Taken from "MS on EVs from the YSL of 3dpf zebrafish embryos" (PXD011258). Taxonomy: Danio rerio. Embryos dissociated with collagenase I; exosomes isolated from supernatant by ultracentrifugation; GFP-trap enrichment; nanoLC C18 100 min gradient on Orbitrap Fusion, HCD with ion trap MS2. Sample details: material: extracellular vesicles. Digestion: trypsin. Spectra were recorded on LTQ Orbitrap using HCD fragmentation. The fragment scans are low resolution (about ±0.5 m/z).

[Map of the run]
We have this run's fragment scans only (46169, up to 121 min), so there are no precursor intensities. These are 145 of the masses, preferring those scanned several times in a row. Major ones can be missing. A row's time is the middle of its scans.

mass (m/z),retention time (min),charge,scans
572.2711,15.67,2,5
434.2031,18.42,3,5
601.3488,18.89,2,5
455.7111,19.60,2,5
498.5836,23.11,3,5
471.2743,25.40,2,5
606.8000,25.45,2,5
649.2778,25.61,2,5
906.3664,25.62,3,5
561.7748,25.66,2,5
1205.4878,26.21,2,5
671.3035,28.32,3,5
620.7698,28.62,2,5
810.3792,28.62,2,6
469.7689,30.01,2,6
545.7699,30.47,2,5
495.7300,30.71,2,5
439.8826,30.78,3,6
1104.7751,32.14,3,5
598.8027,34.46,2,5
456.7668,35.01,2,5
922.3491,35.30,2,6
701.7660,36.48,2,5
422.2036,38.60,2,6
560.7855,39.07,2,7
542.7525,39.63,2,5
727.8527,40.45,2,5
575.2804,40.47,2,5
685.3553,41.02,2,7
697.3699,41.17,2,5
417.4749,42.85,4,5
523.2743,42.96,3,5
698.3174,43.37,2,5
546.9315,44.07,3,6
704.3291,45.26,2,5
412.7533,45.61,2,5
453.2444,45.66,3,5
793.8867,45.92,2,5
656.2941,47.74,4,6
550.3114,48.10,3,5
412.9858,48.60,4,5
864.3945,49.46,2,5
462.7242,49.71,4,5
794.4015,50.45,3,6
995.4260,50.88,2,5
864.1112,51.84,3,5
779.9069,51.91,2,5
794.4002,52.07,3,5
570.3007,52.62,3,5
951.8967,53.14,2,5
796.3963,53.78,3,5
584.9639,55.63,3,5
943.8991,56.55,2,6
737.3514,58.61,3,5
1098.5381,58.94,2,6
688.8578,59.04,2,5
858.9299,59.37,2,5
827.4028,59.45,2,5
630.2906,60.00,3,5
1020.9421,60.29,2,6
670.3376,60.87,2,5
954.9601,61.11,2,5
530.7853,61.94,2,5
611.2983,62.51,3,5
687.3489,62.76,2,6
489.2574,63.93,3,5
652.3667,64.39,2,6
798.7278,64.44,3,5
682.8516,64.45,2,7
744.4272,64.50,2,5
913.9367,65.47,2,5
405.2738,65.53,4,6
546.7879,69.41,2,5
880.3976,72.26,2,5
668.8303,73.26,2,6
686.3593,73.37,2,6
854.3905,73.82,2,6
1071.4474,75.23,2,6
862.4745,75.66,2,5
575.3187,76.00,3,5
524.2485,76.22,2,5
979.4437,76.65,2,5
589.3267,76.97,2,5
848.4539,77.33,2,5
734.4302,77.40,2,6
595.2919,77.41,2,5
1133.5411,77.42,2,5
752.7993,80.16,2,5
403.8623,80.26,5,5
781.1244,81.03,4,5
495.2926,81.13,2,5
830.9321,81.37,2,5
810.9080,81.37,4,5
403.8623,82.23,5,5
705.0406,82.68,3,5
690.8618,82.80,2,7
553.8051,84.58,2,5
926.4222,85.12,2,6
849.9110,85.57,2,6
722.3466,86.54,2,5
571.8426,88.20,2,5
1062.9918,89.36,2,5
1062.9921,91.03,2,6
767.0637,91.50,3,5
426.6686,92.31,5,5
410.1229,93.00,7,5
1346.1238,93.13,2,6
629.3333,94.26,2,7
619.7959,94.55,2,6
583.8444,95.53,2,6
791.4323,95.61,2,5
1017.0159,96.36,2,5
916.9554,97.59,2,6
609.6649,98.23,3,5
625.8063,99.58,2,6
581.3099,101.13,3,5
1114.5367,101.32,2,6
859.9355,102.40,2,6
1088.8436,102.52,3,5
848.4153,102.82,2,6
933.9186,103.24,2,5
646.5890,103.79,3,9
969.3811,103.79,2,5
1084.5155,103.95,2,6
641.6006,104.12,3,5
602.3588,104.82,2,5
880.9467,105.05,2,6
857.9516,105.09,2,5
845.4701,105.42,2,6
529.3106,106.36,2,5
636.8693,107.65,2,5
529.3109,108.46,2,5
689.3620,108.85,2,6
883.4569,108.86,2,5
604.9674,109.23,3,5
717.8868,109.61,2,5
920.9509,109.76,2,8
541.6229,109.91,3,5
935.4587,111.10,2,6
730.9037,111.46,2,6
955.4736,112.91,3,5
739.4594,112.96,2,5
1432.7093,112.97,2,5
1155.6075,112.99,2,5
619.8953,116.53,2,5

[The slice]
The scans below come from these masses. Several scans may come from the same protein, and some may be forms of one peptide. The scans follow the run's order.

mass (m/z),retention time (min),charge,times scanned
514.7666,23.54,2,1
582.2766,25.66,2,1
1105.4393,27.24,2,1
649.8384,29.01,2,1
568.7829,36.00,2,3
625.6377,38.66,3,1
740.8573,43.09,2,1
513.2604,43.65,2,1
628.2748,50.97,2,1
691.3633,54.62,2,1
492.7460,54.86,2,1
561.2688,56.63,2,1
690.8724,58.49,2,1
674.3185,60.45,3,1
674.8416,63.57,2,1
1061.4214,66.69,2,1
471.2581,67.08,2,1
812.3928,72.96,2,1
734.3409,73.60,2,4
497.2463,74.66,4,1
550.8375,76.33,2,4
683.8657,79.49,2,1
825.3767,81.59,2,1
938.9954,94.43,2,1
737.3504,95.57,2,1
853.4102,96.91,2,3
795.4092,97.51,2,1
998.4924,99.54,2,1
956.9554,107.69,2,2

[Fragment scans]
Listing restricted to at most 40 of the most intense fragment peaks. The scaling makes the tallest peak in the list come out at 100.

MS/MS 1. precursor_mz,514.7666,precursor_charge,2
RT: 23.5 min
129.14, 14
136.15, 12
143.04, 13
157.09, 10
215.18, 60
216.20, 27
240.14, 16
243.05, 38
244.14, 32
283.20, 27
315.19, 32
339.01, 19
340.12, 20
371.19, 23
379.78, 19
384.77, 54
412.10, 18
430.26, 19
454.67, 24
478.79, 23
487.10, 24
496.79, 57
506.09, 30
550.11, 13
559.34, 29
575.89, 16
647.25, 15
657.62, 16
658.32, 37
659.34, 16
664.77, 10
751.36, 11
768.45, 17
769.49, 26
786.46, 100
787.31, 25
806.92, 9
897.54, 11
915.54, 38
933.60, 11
Peak assignments: {"129.14": "y1-H2O", "215.18": "a2", "243.05": "b2", "315.19": "y3", "371.19": "b3", "430.26": "y4", "559.34": "y5", "658.32": "y6", "659.34": "y6+i", "786.46": "y7", "787.31": "y7+i", "915.54": "y8"}
Potential peptides:
* LEQVEDAPK | 99%

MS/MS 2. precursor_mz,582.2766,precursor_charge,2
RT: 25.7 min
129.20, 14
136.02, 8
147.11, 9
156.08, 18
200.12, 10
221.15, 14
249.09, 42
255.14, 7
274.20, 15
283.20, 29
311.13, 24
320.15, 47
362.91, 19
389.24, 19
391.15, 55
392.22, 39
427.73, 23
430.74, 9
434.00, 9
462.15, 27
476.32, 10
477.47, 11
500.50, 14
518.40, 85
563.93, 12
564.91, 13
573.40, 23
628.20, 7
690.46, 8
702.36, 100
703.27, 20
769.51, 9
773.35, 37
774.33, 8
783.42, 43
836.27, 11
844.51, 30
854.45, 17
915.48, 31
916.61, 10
Peak assignments: {"221.15": "a2", "249.09": "b2", "274.20": "y2", "320.15": "b3", "389.24": "y3", "391.15": "b4", "462.15": "b5", "573.40": "prec-H2O²⁺", "702.36": "y6", "703.27": "y6+i", "773.35": "y7", "774.33": "y7+i", "844.51": "y8", "915.48": "y9", "916.61": "y9+i"}
Potential peptides:
* [Gln->pyro-Glu]-QHAAAPTDDRV | 99%

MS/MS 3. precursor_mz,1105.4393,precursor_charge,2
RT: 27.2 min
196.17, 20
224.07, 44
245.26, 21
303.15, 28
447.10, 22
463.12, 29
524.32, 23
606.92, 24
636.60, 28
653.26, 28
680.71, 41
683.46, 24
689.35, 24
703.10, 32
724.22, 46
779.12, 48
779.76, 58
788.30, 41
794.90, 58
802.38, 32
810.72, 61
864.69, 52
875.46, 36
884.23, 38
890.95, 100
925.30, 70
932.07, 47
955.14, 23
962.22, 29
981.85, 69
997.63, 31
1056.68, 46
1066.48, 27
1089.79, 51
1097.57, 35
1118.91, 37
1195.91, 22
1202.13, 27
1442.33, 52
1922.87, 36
Peak assignments: -
Potential peptides: unknown

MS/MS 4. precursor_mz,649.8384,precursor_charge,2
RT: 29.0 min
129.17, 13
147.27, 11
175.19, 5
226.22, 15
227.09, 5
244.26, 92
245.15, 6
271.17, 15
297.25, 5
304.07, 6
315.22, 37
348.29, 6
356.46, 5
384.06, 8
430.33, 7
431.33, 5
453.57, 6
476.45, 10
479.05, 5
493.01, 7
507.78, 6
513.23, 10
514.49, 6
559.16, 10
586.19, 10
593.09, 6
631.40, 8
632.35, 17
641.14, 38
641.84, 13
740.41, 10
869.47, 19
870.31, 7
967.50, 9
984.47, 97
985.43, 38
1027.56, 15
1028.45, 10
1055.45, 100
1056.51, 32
Against scan 1, the neutral mass is about 270.14 Da heavier. The peaks in common include that scan's y3, y4 and y5. Moved by the same mass: scan 1's b2 to 513.23 (b4 here).
Peak assignments: {"129.17": "y1-H2O", "147.27": "y1", "226.22": "y2-H2O", "244.26": "y2", "271.17": "b2", "297.25": "y3-H2O", "315.22": "y3", "384.06": "b3", "430.33": "y4", "513.23": "b4", "559.16": "y5", "593.09": "y10²⁺", "641.14": "prec-H2O²⁺", "740.41": "b6", "869.47": "b7", "870.31": "b7+i", "967.50": "b8-NH3", "984.47": "b8", "985.43": "b8+i", "1027.56": "a9", "1055.45": "b9", "1056.51": "b9+i"}
Potential peptides:
* NRLEQVEDAPK | 99%

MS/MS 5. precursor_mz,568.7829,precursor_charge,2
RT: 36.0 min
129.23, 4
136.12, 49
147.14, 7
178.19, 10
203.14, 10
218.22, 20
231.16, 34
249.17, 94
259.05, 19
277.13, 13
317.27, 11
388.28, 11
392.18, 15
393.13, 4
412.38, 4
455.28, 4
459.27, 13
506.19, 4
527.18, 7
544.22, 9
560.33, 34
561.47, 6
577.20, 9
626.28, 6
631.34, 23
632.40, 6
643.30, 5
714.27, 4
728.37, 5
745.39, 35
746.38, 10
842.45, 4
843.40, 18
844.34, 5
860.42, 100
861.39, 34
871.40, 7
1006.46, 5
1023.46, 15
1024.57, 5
Peak assignments: -
Potential peptides: none found

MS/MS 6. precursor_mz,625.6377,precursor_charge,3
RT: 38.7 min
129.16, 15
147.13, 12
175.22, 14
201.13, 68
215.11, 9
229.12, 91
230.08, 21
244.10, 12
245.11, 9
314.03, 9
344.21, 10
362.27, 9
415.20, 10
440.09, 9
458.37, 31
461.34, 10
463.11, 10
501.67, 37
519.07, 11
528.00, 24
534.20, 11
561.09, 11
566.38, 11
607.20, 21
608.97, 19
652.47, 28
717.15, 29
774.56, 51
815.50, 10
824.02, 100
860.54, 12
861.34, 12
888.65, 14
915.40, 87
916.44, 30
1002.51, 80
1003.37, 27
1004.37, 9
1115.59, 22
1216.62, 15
Peak assignments: {"175.22": "y1", "201.13": "a2", "229.12": "b2", "415.20": "y3-NH3 or a4", "458.37": "y7²⁺", "501.67": "y8²⁺", "608.97": "y10²⁺", "652.47": "y11²⁺", "717.15": "y12²⁺", "774.56": "y13²⁺", "824.02": "y14²⁺", "888.65": "y15²⁺", "915.40": "y7", "916.44": "y7+i", "1002.51": "y8", "1003.37": "y8+i", "1115.59": "y9", "1216.62": "y10"}
Potential peptides:
* VEVDESTLSPEEQKER | 99%

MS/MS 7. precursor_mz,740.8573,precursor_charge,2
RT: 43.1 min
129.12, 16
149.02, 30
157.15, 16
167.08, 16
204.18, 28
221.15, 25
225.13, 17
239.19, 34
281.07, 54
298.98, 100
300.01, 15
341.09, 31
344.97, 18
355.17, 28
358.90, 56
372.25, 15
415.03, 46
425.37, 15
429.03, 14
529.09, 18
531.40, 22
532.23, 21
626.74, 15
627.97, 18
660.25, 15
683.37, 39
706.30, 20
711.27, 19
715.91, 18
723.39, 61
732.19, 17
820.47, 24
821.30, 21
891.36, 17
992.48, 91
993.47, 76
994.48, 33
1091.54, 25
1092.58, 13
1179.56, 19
Peak assignments: {"157.15": "y1-H2O", "372.25": "b4-H2O", "531.40": "y5", "660.25": "y6", "820.47": "y7", "891.36": "y8", "992.48": "y9", "1091.54": "y10", "1092.58": "y10+i"}
Potential peptides:
* STNSVTAC[Carbamidomethyl]EGSVLR | 90%

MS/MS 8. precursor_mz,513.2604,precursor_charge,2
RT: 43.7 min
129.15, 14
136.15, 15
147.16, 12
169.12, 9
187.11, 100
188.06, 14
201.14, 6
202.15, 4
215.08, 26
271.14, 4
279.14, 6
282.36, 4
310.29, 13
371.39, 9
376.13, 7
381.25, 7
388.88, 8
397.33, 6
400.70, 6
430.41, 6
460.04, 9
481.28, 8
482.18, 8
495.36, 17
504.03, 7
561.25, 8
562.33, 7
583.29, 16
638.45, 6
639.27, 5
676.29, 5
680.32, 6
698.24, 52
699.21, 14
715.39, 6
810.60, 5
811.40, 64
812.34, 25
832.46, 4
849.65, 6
Peak assignments: {"129.15": "y1-H2O", "136.15": "Imm-Y", "147.16": "y1", "187.11": "a2", "215.08": "b2", "310.29": "y2 or b3-H2O", "381.25": "y3", "482.18": "y4", "583.29": "y5", "680.32": "y6-H2O", "698.24": "y6", "699.21": "y6+i", "811.40": "y7", "812.34": "y7+i"}
Potential peptides:
* DVIDTTAYK | 99%

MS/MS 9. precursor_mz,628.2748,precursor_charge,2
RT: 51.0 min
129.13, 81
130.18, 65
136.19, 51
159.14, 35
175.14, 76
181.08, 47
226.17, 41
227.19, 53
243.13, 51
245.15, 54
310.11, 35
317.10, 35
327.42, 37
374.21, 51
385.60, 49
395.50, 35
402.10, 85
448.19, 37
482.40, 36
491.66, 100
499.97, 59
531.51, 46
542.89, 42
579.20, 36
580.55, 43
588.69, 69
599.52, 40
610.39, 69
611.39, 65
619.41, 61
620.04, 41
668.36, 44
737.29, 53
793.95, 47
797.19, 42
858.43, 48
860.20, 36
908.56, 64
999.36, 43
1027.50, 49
Peak assignments: -
Potential peptides: no reliable match

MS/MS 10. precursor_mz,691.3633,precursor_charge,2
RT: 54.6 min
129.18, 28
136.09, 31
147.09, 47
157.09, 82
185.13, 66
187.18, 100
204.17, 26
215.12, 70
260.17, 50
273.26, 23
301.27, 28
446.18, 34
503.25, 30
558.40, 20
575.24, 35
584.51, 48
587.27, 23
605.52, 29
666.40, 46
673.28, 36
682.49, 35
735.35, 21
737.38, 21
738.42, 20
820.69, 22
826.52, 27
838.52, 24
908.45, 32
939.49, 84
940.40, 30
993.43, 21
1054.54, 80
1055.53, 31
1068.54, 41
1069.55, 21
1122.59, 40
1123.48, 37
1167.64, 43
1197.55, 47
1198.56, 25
Against scan 8, this peptide measures about 356.21 Da heavier. Shared peaks include that scan's b2 and y1. Moved by the same mass: that scan's y3 to 737.38 (y6 here), y4 to 838.52 (y7 here), y5 to 939.49 (y8 here), y6 to 1054.54 (y9 here), y7 to 1167.64 (y10 here).
Peak assignments: {"129.18": "y1-H2O", "136.09": "Imm-Y", "147.09": "y1", "187.18": "a2", "215.12": "b2", "260.17": "y2", "503.25": "y4", "584.51": "y10²⁺", "666.40": "y5", "682.49": "prec-H2O²⁺", "737.38": "y6", "838.52": "y7", "939.49": "y8", "940.40": "y8+i", "1054.54": "y9", "1055.53": "y9+i", "1122.59": "b10", "1167.64": "y10"}
Potential peptides:
* DVIDTTAYKDIK | 99%

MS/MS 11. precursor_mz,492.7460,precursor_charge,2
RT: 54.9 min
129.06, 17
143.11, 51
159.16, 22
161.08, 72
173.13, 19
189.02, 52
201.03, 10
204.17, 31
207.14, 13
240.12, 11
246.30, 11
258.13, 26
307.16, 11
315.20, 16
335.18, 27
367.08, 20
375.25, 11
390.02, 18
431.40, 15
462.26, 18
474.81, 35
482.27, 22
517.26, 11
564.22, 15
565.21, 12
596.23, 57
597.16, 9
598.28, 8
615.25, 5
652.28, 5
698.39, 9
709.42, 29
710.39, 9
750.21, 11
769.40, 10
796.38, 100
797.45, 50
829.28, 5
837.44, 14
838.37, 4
Peak assignments: {"129.06": "y1-H2O", "161.08": "a2", "189.02": "b2", "204.17": "y2", "258.13": "b3-H2O", "335.18": "y3", "482.27": "y4", "596.23": "y5", "597.16": "y5+i", "709.42": "y6", "710.39": "y6+i", "796.38": "y7", "797.45": "y7+i", "838.37": "b8"}
Potential peptides:
* STSLNFMGK | 99%

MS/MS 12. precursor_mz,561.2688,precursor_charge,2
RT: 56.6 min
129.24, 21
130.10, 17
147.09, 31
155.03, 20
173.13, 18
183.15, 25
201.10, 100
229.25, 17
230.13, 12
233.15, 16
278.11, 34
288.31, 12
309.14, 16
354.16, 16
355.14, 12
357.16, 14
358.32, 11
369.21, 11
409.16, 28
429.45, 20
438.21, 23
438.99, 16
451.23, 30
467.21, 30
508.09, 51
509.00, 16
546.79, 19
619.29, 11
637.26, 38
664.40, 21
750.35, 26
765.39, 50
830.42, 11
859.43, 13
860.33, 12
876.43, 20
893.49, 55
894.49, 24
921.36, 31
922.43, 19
Peak assignments: {"147.09": "y1", "173.13": "a2", "201.10": "b2", "278.11": "y2", "354.16": "b4-H2O", "409.16": "y3", "467.21": "b5-H2O", "508.09": "y4", "509.00": "y4+i", "619.29": "y5-H2O", "637.26": "y5", "750.35": "y6", "921.36": "y8", "922.43": "y8+i"}
Potential peptides:
* EAGNLEVMMK | 99%

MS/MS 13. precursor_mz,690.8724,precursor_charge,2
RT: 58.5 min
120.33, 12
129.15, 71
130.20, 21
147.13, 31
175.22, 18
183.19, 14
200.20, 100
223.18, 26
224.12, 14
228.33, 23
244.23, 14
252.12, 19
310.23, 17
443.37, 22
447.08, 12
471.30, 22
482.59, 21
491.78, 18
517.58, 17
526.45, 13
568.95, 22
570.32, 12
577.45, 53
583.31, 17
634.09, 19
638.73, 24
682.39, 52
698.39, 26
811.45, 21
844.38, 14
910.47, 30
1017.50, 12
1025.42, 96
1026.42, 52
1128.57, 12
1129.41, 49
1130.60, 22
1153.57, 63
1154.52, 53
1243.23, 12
Against scan 8, this peptide measures about 355.22 Da heavier. Shared peaks include that scan's y1, y5, y6 and y7. Moved by the same mass: scan 8's b2 to 570.32 (b5 here).
Peak assignments: {"129.15": "y1-H2O", "147.13": "y1", "200.20": "a2", "228.33": "b2", "310.23": "y2", "443.37": "a4", "471.30": "b4", "570.32": "b5", "577.45": "y10²⁺", "583.31": "y5", "634.09": "y11²⁺", "698.39": "y6", "811.45": "y7", "910.47": "y8", "1025.42": "y9", "1026.42": "y9+i", "1153.57": "y10", "1154.52": "y10+i"}
Potential peptides:
* NIKDVIDTTAYK | 99%

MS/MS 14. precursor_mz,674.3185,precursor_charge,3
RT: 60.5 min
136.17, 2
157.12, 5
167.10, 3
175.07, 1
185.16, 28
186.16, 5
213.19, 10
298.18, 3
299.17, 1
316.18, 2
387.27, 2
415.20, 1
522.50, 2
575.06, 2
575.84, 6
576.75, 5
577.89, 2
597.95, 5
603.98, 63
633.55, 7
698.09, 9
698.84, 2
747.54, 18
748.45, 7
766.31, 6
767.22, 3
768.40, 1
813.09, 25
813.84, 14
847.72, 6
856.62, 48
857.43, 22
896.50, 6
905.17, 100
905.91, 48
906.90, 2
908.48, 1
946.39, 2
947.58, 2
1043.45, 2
Peak assignments: {"157.12": "y1-H2O", "175.07": "y1", "185.16": "a2", "213.19": "b2", "575.84": "y9²⁺", "603.98": "y15³⁺", "633.55": "y10²⁺", "698.09": "y11²⁺", "747.54": "y12²⁺", "766.31": "y6", "767.22": "y6+i", "813.09": "y13²⁺", "856.62": "y14²⁺", "905.17": "y15²⁺"}
Potential peptides:
* IVPSMVEDRIDSTEC[Carbamidomethyl]NR | 99%

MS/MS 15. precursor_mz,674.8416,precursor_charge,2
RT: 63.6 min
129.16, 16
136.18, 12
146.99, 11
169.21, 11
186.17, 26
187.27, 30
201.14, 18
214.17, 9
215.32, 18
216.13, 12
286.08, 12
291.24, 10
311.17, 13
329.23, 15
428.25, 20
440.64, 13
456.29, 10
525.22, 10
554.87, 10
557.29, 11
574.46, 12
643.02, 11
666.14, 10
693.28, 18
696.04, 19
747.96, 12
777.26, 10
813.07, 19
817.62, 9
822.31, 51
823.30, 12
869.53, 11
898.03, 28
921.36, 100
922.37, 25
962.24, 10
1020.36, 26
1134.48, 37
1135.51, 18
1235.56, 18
Peak assignments: {"129.16": "y1-H2O", "146.99": "y1", "291.24": "y3", "311.17": "b3-H2O", "329.23": "b3", "428.25": "b4", "666.14": "prec-H2O²⁺", "693.28": "y6", "822.31": "y7", "823.30": "y7+i", "921.36": "y8", "922.37": "y8+i", "1020.36": "y9", "1134.48": "y10", "1135.51": "y10+i", "1235.56": "y11"}
Potential peptides:
* ITNVVESWEGSK | 99%

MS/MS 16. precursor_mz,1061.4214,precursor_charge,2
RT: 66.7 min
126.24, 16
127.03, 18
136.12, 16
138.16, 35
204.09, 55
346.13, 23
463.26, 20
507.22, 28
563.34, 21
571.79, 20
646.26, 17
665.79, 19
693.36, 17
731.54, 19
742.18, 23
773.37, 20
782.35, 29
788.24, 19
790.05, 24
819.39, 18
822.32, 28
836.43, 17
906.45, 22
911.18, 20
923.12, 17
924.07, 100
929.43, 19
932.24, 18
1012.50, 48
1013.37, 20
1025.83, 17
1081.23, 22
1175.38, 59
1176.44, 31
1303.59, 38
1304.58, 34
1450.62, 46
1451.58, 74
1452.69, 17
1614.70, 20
Peak assignments: {"136.12": "Imm-Y", "346.13": "b3", "507.22": "y5", "782.35": "y7", "819.39": "b6", "929.43": "b7-H2O", "1012.50": "y9", "1013.37": "y9+i", "1175.38": "y10", "1176.44": "y10+i", "1303.59": "y11", "1304.58": "y11+i", "1450.62": "y12"}
Potential peptides:
* ETDYYFQYTEC[Carbamidomethyl]DSTGSR | 99%

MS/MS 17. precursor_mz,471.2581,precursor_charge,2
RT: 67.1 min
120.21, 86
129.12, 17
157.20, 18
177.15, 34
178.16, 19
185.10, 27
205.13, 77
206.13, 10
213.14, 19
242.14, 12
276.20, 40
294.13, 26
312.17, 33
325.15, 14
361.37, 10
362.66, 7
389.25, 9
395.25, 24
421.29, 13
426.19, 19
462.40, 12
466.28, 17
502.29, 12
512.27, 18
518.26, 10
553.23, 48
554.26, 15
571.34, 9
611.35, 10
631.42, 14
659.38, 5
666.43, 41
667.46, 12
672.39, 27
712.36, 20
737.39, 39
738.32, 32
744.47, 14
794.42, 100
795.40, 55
Peak assignments: {"129.12": "y1-H2O", "177.15": "a2", "205.13": "b2", "276.20": "b3 or y2-H2O", "294.13": "y2", "389.25": "b4", "395.25": "y3", "462.40": "prec-H2O²⁺", "466.28": "y4", "553.23": "y5", "554.26": "y5+i", "666.43": "y6", "667.46": "y6+i", "737.39": "y7", "794.42": "y8"}
Potential peptides:
* FGALSATFK | 99%

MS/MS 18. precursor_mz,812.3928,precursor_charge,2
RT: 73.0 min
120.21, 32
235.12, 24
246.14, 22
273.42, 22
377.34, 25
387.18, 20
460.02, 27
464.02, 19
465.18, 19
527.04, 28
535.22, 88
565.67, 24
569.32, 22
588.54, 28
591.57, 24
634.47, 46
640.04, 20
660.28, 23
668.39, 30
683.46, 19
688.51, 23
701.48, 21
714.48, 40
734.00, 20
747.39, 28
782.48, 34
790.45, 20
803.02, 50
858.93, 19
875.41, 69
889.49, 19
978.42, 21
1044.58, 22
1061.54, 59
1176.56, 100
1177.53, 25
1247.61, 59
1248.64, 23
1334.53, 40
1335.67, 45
Peak assignments: {"120.21": "Imm-F", "377.34": "b4", "535.22": "y5", "634.47": "y6", "747.39": "y7", "803.02": "prec-H2O²⁺", "875.41": "y8", "1044.58": "y10-NH3", "1061.54": "y10", "1176.56": "y11", "1177.53": "y11+i", "1247.61": "y12", "1248.64": "y12+i", "1334.53": "y13"}
Potential peptides:
* AAFSADGEQIVATGMR | 99%

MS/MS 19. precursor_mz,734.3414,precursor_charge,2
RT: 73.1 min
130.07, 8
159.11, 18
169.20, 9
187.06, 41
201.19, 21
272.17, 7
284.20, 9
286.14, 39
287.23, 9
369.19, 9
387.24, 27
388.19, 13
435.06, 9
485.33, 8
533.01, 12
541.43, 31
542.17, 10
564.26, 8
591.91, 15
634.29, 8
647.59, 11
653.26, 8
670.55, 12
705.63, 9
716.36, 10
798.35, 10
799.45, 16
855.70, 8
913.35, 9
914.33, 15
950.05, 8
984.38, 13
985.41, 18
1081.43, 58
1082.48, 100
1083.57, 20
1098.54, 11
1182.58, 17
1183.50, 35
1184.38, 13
Peak assignments: -
Potential peptides: unidentified

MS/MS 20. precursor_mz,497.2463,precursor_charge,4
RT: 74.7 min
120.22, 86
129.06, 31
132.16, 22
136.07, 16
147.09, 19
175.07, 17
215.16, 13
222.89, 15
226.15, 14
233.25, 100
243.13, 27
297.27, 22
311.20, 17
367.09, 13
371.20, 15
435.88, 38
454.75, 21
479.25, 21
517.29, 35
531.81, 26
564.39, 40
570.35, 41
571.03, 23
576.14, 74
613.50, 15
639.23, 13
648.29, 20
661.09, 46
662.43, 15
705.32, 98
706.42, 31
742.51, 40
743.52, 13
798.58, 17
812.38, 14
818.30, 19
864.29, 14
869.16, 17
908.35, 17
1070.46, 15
Peak assignments: {"120.22": "Imm-F", "136.07": "Imm-Y", "175.07": "y1", "233.25": "a2", "243.13": "b2-H2O", "517.29": "y4", "576.14": "y14³⁺", "648.29": "y5", "661.09": "y11²⁺", "705.32": "y6", "706.42": "y6+i", "742.51": "y12²⁺", "818.30": "y7", "1070.46": "y9"}
Potential peptides:
* FINQYHIDHLGMDINR | 99%

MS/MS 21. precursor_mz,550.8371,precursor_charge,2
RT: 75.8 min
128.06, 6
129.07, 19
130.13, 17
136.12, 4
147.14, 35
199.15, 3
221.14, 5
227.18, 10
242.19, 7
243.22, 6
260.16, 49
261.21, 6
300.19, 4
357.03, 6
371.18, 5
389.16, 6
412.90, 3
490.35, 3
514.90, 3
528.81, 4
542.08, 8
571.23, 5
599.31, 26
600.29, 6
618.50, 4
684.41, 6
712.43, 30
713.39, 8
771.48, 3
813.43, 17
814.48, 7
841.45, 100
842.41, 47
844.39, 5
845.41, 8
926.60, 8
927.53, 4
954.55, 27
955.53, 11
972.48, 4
Peak assignments: {"129.07": "y1-H2O", "147.14": "y1", "227.18": "b2-NH3", "242.19": "y2-H2O", "260.16": "y2", "371.18": "y3-NH3", "542.08": "prec-H2O²⁺", "712.43": "y6-NH3", "713.39": "b6", "813.43": "a7", "841.45": "b7", "842.41": "b7+i", "926.60": "a8", "954.55": "b8", "972.48": "y8"}
Potential peptides:
* KDKEVLQLK | 80%

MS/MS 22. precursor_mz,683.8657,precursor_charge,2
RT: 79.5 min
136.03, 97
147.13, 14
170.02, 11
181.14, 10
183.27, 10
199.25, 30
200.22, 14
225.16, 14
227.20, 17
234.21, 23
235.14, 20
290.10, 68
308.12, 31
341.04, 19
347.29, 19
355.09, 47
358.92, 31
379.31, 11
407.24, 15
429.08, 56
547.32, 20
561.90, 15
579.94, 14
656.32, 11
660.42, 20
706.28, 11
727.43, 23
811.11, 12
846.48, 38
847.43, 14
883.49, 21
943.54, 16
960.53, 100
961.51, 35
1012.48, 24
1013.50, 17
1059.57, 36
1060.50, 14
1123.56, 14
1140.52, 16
Peak assignments: {"136.03": "Imm-Y", "147.13": "y1", "234.21": "y2", "290.10": "b3-H2O", "308.12": "b3", "347.29": "y3", "407.24": "b4", "547.32": "y5", "660.42": "y6", "846.48": "y8", "847.43": "y8+i", "943.54": "y9-NH3", "960.53": "y9", "961.51": "y9+i", "1059.57": "y10", "1060.50": "y10+i"}
Potential peptides:
* GSYVNGELSLLSK | 99%

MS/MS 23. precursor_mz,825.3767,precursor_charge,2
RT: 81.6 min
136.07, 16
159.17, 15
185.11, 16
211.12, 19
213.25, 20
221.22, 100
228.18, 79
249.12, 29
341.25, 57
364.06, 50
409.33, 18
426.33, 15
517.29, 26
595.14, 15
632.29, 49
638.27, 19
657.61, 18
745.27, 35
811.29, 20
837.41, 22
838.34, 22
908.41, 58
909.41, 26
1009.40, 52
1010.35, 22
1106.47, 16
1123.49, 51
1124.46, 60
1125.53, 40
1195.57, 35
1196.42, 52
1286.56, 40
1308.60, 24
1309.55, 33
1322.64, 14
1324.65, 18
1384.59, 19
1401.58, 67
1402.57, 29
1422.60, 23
Peak assignments: {"136.07": "Imm-Y", "221.22": "a2", "249.12": "b2", "364.06": "b3", "517.29": "y4", "632.29": "y5", "745.27": "y6", "908.41": "y7", "909.41": "y7+i", "1009.40": "y8", "1010.35": "y8+i", "1106.47": "y9-NH3", "1123.49": "y9", "1286.56": "y10", "1384.59": "y11-NH3", "1401.58": "y11", "1402.57": "y11+i"}
Potential peptides:
* TFDYNTYIDEVNR | 99%

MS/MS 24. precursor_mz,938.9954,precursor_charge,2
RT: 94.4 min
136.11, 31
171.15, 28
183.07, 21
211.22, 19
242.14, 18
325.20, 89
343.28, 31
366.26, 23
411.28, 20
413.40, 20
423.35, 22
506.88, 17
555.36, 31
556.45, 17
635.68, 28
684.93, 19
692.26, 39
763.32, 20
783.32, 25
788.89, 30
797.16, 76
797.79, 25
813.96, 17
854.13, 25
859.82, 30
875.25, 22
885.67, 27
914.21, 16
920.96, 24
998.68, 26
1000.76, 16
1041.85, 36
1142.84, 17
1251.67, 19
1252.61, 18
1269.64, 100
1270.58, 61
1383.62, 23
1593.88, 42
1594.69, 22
Peak assignments: {"171.15": "b2", "325.20": "y3-H2O", "343.28": "y3", "555.36": "y5", "635.68": "y12²⁺", "692.26": "y13²⁺", "797.79": "y15²⁺", "854.13": "y16²⁺", "1251.67": "y12-H2O", "1269.64": "y12", "1270.58": "y12+i", "1383.62": "y13", "1593.88": "y15", "1594.69": "y15+i"}
Potential peptides:
* VAIPLNPGEC[Carbamidomethyl]TGLPDPVK | 90%

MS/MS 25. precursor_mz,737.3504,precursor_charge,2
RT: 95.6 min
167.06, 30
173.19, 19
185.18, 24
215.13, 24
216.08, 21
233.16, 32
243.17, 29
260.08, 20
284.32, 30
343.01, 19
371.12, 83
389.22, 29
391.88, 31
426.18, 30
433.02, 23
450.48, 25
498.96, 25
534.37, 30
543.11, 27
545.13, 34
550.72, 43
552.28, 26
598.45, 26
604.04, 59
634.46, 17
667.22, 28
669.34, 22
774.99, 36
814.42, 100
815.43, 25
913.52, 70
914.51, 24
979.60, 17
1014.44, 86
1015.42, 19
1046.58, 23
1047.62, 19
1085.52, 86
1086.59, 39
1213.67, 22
Peak assignments: {"233.16": "a2", "243.17": "b2-H2O", "371.12": "b3-H2O", "389.22": "y3 or b3", "498.96": "y8-H2O²⁺", "543.11": "b5-H2O", "552.28": "y4", "598.45": "y10-H2O²⁺", "667.22": "y5", "814.42": "y6", "815.43": "y6+i", "913.52": "y7", "914.51": "y7+i", "1014.44": "y8", "1015.42": "y8+i", "1085.52": "y9", "1086.59": "y9+i", "1213.67": "y10"}
Potential peptides:
* EMQATVFDYLEK | 98%

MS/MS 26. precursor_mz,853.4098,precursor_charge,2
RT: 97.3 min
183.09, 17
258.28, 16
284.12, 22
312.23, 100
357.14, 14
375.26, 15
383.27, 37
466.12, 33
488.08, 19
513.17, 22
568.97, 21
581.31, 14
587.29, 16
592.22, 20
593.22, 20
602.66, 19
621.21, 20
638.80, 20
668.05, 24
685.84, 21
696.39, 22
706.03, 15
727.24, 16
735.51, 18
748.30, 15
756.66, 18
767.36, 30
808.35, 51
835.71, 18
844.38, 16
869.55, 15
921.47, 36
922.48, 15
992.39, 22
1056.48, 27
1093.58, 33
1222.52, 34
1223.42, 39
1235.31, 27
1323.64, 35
Peak assignments: -
Potential peptides: unassigned

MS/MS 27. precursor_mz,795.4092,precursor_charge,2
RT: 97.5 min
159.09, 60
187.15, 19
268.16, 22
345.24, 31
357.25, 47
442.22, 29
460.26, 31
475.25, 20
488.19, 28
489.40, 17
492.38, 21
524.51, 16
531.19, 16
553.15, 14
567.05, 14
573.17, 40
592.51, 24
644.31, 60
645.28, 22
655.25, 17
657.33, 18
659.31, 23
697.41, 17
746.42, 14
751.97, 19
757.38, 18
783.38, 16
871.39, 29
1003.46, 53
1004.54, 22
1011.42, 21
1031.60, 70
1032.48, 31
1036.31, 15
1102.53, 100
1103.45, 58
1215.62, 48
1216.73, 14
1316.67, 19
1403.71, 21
Peak assignments: {"345.24": "y3", "357.25": "b3-H2O", "442.22": "y4-H2O", "460.26": "y4", "488.19": "b4", "531.19": "a5", "573.17": "y5", "644.31": "y6", "645.28": "y6+i", "659.31": "y12²⁺", "757.38": "y7", "871.39": "y8", "1031.60": "y9", "1032.48": "y9+i", "1102.53": "y10", "1103.45": "y10+i", "1215.62": "y11", "1216.73": "y11+i", "1316.67": "y12", "1403.71": "y13"}
Potential peptides:
* WSTLAC[Carbamidomethyl]NIALDAVR | 99%

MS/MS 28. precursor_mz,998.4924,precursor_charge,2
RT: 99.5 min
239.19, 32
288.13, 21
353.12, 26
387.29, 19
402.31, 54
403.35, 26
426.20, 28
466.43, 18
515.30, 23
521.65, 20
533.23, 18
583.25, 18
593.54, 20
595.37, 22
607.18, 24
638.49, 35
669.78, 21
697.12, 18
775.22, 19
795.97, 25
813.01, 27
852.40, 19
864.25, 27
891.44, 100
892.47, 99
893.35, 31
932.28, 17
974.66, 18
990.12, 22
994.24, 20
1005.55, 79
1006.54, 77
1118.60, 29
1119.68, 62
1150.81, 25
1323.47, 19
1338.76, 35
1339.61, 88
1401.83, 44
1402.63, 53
Peak assignments: {"402.31": "a5", "638.49": "y5", "669.78": "y12²⁺", "891.44": "y8", "1005.55": "y9", "1118.60": "y10", "1338.76": "y12"}
Potential peptides:
* DGVTGEVGYLNPGVFTQSR | 90%

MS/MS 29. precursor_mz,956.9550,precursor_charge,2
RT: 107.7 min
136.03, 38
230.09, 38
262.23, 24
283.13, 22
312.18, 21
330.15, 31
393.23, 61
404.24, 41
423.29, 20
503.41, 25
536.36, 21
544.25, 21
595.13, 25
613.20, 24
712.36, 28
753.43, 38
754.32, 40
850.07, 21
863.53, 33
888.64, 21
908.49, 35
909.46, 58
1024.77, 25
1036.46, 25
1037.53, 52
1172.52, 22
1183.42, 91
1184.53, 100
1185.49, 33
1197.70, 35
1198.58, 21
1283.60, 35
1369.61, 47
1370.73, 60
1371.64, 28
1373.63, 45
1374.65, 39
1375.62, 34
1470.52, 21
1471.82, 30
Peak assignments: {"312.18": "b3-H2O", "330.15": "b3", "404.24": "y4", "544.25": "b5", "613.20": "b6-H2O", "712.36": "b7-H2O", "908.49": "y9", "1036.46": "y10", "1183.42": "y11", "1369.61": "y13", "1470.52": "y14"}
Potential peptides:
* [Acetyl]-EASLTSVFQGNAFDGTAR | 30%

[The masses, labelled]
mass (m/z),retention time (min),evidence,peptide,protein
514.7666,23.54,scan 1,LEQVEDAPK,apoba
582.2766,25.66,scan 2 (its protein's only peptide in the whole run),[Gln->pyro-Glu]-QHAAAPTDDRV,plp2b (rests on one peptide)
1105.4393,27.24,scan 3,not assigned,-
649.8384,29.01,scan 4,NRLEQVEDAPK,apoba
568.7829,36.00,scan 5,not assigned,-
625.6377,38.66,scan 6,VEVDESTLSPEEQKER,sf3b1
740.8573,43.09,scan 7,STNSVTAC[Carbamidomethyl]EGSVLR,si:ch73-189n23.1
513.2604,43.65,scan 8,DVIDTTAYK,apoba
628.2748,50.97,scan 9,not assigned,-
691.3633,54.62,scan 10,DVIDTTAYKDIK,apoba
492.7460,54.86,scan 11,STSLNFMGK,apoba
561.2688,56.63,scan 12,EAGNLEVMMK,apoba
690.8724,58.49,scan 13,NIKDVIDTTAYK,apoba
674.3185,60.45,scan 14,IVPSMVEDRIDSTEC[Carbamidomethyl]NR,apoba
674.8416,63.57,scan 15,ITNVVESWEGSK,elapor2a
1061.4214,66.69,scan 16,ETDYYFQYTEC[Carbamidomethyl]DSTGSR,elapor2a
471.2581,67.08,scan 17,FGALSATFK,apoba
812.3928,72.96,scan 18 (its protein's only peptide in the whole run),AAFSADGEQIVATGMR,utp18 (rests on one peptide)
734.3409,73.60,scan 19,not assigned,-
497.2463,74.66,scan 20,FINQYHIDHLGMDINR,apoba
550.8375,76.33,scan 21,KDKEVLQLK (uncertain),-
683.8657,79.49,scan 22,GSYVNGELSLLSK,apoba
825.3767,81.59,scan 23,TFDYNTYIDEVNR,apoba
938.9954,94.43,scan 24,VAIPLNPGEC[Carbamidomethyl]TGLPDPVK,elapor2a
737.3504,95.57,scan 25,EMQATVFDYLEK,apoba
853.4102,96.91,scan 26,not assigned,-
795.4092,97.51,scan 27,WSTLAC[Carbamidomethyl]NIALDAVR,cct3
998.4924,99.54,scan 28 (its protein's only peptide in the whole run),DGVTGEVGYLNPGVFTQSR,ggcx (rests on one peptide)
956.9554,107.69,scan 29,[Acetyl]-EASLTSVFQGNAFDGTAR (only a guess),"apoba, if the peptide is right"

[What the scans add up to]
- Scans 1, 4, 8, 10, 11, 12, 13, 14, 17, 20, 22, 23 and 25: 13 peptides of Apolipoprotein B-100 (apoba, A0A8N7T7N7). These scans cover residues 741-751, 787-795, 929-945, 1502-1514, 2379-2391, 2423-2434, 2446-2460, 3851-3859, 4064-4079 and 4308-4317 of its 4416 residues. Scan 29 may belong here too.
- Scans 15, 16 and 24: 3 peptides of Uncharacterized protein isoform X1 (elapor2a, A0AB32T786). These scans cover residues 44-60, 63-80 and 517-528 of its 1082 residues.